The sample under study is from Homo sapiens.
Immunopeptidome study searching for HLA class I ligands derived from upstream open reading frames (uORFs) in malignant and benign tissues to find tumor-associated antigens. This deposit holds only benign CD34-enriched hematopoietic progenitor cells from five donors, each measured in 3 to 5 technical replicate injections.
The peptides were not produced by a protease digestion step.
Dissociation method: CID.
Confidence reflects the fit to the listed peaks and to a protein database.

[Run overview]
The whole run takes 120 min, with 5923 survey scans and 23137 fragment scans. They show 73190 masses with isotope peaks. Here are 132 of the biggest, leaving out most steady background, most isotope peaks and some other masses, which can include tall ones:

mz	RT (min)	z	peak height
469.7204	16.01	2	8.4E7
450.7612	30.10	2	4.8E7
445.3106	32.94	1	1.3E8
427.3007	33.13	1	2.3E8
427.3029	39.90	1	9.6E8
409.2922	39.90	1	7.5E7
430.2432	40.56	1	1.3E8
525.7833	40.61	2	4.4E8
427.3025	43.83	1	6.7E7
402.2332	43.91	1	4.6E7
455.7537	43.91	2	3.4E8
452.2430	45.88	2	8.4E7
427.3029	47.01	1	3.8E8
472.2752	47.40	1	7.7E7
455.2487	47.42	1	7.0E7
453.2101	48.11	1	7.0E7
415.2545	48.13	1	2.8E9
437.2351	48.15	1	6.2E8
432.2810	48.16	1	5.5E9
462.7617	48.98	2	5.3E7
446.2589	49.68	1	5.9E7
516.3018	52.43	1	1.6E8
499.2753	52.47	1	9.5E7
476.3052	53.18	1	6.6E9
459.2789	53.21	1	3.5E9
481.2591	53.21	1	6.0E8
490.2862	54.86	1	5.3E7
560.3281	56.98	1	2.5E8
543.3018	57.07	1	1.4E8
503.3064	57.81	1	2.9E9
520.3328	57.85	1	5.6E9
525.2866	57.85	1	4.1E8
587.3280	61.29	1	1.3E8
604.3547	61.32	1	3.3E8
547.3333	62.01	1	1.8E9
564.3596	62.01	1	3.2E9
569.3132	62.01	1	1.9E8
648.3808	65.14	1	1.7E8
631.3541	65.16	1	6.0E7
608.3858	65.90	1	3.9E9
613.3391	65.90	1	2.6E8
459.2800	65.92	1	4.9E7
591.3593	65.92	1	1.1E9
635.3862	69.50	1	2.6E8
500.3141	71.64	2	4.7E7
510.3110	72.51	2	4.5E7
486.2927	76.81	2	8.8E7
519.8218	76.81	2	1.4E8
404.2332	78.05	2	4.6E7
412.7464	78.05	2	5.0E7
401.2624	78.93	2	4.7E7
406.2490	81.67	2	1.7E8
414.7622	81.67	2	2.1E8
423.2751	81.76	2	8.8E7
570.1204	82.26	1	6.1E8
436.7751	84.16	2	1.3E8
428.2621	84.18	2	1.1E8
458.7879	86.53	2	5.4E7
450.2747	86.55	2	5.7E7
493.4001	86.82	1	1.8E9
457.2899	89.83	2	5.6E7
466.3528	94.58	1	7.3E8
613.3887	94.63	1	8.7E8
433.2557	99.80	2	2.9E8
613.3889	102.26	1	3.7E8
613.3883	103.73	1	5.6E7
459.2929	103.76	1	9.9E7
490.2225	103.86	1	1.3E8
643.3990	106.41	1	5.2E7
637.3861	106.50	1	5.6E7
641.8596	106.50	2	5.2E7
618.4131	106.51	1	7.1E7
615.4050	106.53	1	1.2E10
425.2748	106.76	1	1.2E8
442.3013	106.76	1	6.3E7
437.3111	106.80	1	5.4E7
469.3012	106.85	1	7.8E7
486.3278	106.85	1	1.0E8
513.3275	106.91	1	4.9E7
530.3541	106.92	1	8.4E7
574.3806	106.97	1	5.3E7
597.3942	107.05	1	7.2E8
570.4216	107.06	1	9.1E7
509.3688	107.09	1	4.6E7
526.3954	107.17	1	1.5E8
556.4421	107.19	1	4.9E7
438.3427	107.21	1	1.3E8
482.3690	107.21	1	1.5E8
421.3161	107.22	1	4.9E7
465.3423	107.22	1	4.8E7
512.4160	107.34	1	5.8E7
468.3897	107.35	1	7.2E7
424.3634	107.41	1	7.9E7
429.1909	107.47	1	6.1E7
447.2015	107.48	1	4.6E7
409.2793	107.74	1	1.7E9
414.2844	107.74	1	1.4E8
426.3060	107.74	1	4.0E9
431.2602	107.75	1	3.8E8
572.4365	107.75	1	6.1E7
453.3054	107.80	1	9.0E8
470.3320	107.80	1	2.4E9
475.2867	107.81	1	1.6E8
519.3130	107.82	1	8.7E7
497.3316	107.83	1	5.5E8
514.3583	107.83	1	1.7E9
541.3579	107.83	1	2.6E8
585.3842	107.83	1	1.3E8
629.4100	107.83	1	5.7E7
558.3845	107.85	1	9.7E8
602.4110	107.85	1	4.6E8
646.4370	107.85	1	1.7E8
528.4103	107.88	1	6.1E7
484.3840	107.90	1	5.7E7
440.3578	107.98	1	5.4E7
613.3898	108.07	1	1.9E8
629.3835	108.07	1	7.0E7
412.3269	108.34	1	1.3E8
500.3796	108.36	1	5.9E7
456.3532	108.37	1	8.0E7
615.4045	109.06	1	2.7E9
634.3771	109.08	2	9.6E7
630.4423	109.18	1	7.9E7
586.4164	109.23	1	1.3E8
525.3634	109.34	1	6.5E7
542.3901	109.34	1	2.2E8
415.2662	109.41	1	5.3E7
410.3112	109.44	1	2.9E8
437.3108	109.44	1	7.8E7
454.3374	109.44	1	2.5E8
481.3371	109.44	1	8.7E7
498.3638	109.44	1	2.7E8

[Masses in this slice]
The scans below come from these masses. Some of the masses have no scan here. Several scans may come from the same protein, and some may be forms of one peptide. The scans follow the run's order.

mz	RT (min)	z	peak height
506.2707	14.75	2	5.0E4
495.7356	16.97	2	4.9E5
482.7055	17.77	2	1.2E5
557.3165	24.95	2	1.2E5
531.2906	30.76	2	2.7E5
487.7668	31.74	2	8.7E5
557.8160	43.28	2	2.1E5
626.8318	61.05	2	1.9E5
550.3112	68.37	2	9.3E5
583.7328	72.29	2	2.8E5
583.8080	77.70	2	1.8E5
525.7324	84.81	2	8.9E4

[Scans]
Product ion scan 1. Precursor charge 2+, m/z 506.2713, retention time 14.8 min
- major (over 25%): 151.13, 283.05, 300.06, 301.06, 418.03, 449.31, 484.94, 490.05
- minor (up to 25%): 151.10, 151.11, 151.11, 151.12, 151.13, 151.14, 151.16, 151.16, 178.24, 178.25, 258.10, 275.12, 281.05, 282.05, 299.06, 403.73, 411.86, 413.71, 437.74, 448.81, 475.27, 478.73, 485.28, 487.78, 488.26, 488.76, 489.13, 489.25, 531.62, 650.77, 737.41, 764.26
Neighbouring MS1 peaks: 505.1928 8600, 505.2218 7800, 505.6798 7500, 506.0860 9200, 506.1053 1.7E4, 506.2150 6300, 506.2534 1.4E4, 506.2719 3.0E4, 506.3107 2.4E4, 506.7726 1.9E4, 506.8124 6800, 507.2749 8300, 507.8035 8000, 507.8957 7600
Proposed sequence: no confident match

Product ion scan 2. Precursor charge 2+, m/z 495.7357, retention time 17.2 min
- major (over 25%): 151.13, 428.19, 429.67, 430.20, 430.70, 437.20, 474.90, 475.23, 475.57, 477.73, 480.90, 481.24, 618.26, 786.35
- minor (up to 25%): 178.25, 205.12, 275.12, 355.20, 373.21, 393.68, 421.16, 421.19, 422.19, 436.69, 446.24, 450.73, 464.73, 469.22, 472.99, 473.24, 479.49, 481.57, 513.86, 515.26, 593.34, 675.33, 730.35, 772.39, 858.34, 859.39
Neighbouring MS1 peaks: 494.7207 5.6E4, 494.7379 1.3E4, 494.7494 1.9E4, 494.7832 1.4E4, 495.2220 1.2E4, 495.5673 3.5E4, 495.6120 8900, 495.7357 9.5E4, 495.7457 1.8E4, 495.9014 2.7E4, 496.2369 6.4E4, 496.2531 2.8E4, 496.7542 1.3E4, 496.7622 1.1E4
Proposed sequence: HHVEDPASV [0.99]
Protein: Serine/threonine-protein kinase RIO2 (RIOK2, Q9BVS4)
Ion assignments: 205.12 y2 | 373.21 y4 | 275.12 b2 | 618.26 b5 | 786.35 b7 | 393.68 b7^2+ | 437.20 b8^2+ | 355.20 y4-H2O | 428.19 b8-H2O^2+

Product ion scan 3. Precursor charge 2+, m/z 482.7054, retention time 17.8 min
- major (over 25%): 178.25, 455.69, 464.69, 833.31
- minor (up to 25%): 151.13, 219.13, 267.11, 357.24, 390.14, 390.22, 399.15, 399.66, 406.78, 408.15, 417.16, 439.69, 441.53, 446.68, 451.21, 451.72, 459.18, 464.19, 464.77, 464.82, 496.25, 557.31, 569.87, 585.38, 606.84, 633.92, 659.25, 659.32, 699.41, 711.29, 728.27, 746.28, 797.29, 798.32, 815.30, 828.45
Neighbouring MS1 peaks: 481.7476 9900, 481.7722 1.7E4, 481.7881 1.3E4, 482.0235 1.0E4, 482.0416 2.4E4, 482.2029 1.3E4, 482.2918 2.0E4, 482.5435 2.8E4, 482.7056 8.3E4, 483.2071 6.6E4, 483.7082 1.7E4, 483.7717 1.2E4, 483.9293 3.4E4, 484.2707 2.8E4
Proposed sequence: EHMSSSSSL [0.99]
Protein: Histone deacetylase complex subunit SAP130 (SAP130, Q9H0E3)
Ion assignments: 219.13 y2 | 267.11 b2 | 659.25 b6 | 746.28 b7 | 833.31 b8 | 417.16 b8^2+ | 728.27 b7-H2O | 815.30 b8-H2O | 408.15 b8-H2O^2+

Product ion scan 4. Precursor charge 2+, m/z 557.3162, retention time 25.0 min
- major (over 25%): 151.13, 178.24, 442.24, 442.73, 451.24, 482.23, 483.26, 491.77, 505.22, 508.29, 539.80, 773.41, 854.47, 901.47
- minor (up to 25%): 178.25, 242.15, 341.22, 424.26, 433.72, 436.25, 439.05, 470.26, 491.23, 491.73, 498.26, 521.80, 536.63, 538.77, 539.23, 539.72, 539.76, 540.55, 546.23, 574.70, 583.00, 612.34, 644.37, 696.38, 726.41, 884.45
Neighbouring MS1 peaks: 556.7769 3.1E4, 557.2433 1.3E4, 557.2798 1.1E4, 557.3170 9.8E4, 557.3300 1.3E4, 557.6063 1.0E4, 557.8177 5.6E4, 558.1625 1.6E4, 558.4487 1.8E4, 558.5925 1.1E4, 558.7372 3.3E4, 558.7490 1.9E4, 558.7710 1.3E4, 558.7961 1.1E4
Proposed sequence: VLQEKQQQL [0.99]
Protein: Dual E2 ubiquitin-conjugating enzyme/E3 ubiquitin-protein ligase BIRC6 (BIRC6, Q9NR09)
Ion assignments: 644.37 y5 | 773.41 y6 | 901.47 y7 | 451.24 y7^2+ | 341.22 b3 | 470.26 b4 | 726.41 b6 | 854.47 b7 | 491.77 b8^2+ | 242.15 y2-H2O | 498.26 y4-H2O | 884.45 y7-NH3 | 442.24 y7-H2O^2+ | 442.73 y7-NH3^2+ | 483.26 b8-NH3^2+

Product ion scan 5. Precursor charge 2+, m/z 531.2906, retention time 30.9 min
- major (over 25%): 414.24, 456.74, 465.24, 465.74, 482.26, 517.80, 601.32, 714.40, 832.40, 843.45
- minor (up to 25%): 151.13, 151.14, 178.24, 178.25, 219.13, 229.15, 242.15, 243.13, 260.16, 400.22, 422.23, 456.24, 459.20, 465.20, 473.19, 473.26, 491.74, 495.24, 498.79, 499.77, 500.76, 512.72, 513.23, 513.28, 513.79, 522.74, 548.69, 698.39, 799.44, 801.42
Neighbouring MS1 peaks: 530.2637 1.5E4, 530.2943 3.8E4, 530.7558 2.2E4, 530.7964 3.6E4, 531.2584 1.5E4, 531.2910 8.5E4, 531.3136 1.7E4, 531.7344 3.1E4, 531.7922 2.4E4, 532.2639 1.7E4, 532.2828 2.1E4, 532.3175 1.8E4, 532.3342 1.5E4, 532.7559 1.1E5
Proposed sequence: VHHVQLESL [0.99]
Protein: Dual E2 ubiquitin-conjugating enzyme/E3 ubiquitin-protein ligase BIRC6 (BIRC6, Q9NR09)
Ion assignments: 219.13 y2 | 473.26 b4 | 601.32 b5 | 714.40 b6 | 843.45 b7 | 422.23 b7^2+ | 465.74 b8^2+ | 456.74 b8-H2O^2+

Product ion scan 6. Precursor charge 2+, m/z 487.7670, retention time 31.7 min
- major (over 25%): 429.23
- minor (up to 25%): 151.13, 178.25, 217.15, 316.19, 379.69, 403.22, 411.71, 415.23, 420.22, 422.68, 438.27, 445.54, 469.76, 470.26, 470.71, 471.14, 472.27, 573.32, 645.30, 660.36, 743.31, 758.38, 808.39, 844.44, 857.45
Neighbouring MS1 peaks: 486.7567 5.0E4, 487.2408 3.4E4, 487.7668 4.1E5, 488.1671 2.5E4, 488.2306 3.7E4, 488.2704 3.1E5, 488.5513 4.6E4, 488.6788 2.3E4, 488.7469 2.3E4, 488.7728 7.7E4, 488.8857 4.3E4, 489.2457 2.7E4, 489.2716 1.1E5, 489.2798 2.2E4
Proposed sequence: GRSDTQLVV [0.90]
Protein: Stalled ribosome sensor GCN1 (GCN1, Q92616)
Ion assignments: 217.15 y2 | 645.30 b6 | 758.38 b7 | 379.69 b7^2+ | 857.45 b8 | 429.23 b8^2+ | 420.22 b8-H2O^2+

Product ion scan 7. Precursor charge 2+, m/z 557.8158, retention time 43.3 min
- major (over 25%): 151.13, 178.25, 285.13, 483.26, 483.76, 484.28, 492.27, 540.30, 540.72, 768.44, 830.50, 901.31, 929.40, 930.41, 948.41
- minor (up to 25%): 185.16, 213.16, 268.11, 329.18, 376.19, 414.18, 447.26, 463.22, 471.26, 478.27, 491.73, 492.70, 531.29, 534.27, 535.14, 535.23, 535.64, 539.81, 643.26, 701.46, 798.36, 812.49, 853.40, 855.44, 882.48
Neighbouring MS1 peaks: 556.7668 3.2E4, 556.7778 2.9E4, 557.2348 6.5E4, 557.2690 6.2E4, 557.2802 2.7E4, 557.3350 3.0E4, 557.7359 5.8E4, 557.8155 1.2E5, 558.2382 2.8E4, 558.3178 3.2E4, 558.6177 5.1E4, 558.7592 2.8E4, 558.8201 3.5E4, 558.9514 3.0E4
Proposed sequence: FHEKLLNTL [0.99]
Protein: Dual E2 ubiquitin-conjugating enzyme/E3 ubiquitin-protein ligase BIRC6 (BIRC6, Q9NR09)
Ion assignments: 701.46 y6 | 830.50 y7 | 484.28 y8^2+ | 285.13 b2 | 414.18 b3 | 768.44 b6 | 882.48 b7 | 492.27 b8^2+ | 329.18 y3-H2O | 812.49 y7-H2O | 483.26 b8-H2O^2+ | 483.76 b8-NH3^2+

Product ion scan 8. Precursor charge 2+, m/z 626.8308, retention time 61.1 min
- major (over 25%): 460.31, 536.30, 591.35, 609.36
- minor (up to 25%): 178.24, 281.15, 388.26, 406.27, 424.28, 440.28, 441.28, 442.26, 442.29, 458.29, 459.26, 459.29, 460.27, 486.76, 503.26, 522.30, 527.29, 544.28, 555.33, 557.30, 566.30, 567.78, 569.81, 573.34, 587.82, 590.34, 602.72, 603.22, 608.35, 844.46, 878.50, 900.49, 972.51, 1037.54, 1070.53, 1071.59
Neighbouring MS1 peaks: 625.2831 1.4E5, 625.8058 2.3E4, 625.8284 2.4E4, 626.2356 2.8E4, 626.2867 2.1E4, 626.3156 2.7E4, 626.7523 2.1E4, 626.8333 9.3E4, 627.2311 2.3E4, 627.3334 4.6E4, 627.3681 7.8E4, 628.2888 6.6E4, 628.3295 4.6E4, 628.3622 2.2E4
Proposed sequence: NPYKIDIGAVY [0.99]
Protein: DNA primase small subunit (PRIM1, P49642)
Ion assignments: 281.15 y2 | 522.30 y5 | 878.50 y8 | 569.81 y10^2+ | 503.26 b4 | 844.46 b7 | 972.51 b9 | 486.76 b9^2+ | 1071.59 b10 | 536.30 b10^2+ | 527.29 b10-H2O^2+

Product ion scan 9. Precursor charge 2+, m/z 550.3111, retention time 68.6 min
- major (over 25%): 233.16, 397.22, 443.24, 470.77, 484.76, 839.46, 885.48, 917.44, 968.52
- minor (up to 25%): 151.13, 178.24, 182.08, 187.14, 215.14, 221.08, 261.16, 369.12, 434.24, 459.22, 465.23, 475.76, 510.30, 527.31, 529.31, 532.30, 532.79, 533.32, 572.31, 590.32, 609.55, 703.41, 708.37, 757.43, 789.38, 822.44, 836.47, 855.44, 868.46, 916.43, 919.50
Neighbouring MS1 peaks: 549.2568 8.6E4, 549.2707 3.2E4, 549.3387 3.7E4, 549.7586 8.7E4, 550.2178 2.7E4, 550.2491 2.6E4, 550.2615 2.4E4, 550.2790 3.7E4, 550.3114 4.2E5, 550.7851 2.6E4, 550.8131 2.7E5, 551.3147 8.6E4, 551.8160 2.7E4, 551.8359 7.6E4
Proposed sequence: TLQEVHFLL [0.99]
Protein: Protein mono-ADP-ribosyltransferase PARP14 (PARP14, Q460N5)
Ion assignments: 529.31 y4 | 757.43 y6 | 885.48 y7 | 443.24 y7^2+ | 215.14 b2 | 708.37 b6 | 855.44 b7 | 968.52 b8 | 484.76 b8^2+ | 868.46 y7-NH3 | 434.24 y7-H2O^2+ | 475.76 b8-H2O^2+ | 187.14 a2 | 233.16 int. FL-CO | 261.16 int. FL

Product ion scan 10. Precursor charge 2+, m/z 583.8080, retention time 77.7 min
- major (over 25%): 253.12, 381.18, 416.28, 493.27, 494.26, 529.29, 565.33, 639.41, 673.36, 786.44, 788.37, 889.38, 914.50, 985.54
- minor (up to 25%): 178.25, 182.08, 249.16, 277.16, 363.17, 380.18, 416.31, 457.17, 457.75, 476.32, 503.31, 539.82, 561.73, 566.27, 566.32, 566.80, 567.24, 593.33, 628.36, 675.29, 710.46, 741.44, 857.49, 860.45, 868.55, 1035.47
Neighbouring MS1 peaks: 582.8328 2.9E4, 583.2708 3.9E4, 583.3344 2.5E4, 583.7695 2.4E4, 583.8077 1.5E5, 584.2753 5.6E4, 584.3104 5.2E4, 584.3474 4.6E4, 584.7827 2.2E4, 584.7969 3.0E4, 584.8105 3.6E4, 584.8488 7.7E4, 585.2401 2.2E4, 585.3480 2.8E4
Proposed sequence: FPESLVIQAY [0.99]
Protein: UV excision repair protein RAD23 homolog A (RAD23A, P54725)
Ion assignments: 182.08 y1 | 253.12 y2 | 381.18 y3 | 494.26 y4 | 593.33 y5 | 673.36 b6 | 786.44 b7 | 914.50 b8 | 985.54 b9 | 363.17 y3-H2O
Probably co-isolated: ALLELVPWRA [z=2] - 529.29 y4 | 628.36 y5 | 639.41 b6 | 741.44 y6

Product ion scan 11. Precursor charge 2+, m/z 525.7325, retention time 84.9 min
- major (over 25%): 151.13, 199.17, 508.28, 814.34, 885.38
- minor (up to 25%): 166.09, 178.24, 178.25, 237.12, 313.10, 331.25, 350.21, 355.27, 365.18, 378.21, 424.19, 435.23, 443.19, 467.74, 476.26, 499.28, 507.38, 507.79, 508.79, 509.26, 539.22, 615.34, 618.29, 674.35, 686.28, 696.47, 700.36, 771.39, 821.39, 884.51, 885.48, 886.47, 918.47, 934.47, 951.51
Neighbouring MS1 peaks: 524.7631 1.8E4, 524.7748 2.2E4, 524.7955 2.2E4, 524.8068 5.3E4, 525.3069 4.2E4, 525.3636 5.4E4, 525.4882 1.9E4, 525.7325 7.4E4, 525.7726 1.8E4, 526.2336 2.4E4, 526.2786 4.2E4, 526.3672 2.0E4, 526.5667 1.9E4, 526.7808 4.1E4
Proposed sequence: FFEDFQAF [0.99]
Protein: Neurobeachin-like protein 2 (NBEAL2, Q6ZNJ1)
Ion assignments: 166.09 y1 | 237.12 y2 | 365.18 y3 | 424.19 b3 | 539.22 b4 | 686.28 b5 | 814.34 b6 | 885.38 b7

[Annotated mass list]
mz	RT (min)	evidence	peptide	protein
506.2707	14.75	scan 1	not assigned	-
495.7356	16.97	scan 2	HHVEDPASV	RIOK2
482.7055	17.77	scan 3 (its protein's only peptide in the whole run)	EHMSSSSSL	SAP130 (rests on one peptide)
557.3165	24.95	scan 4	VLQEKQQQL	BIRC6
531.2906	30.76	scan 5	VHHVQLESL	BIRC6
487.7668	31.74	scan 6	GRSDTQLVV	GCN1
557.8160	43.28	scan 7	FHEKLLNTL	BIRC6
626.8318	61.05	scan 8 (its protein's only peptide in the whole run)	NPYKIDIGAVY	PRIM1 (rests on one peptide)
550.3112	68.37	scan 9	TLQEVHFLL	PARP14
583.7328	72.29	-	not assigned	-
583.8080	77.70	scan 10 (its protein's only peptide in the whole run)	FPESLVIQAY	RAD23A (rests on one peptide)
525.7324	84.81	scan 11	FFEDFQAF	NBEAL2

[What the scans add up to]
- Scans 4, 5 and 7: 3 peptides of Dual E2 ubiquitin-conjugating enzyme/E3 ubiquitin-protein ligase BIRC6 (BIRC6, Q9NR09). These scans cover residues 1327-1335, 1633-1641 and 2652-2660 of its 4857 residues.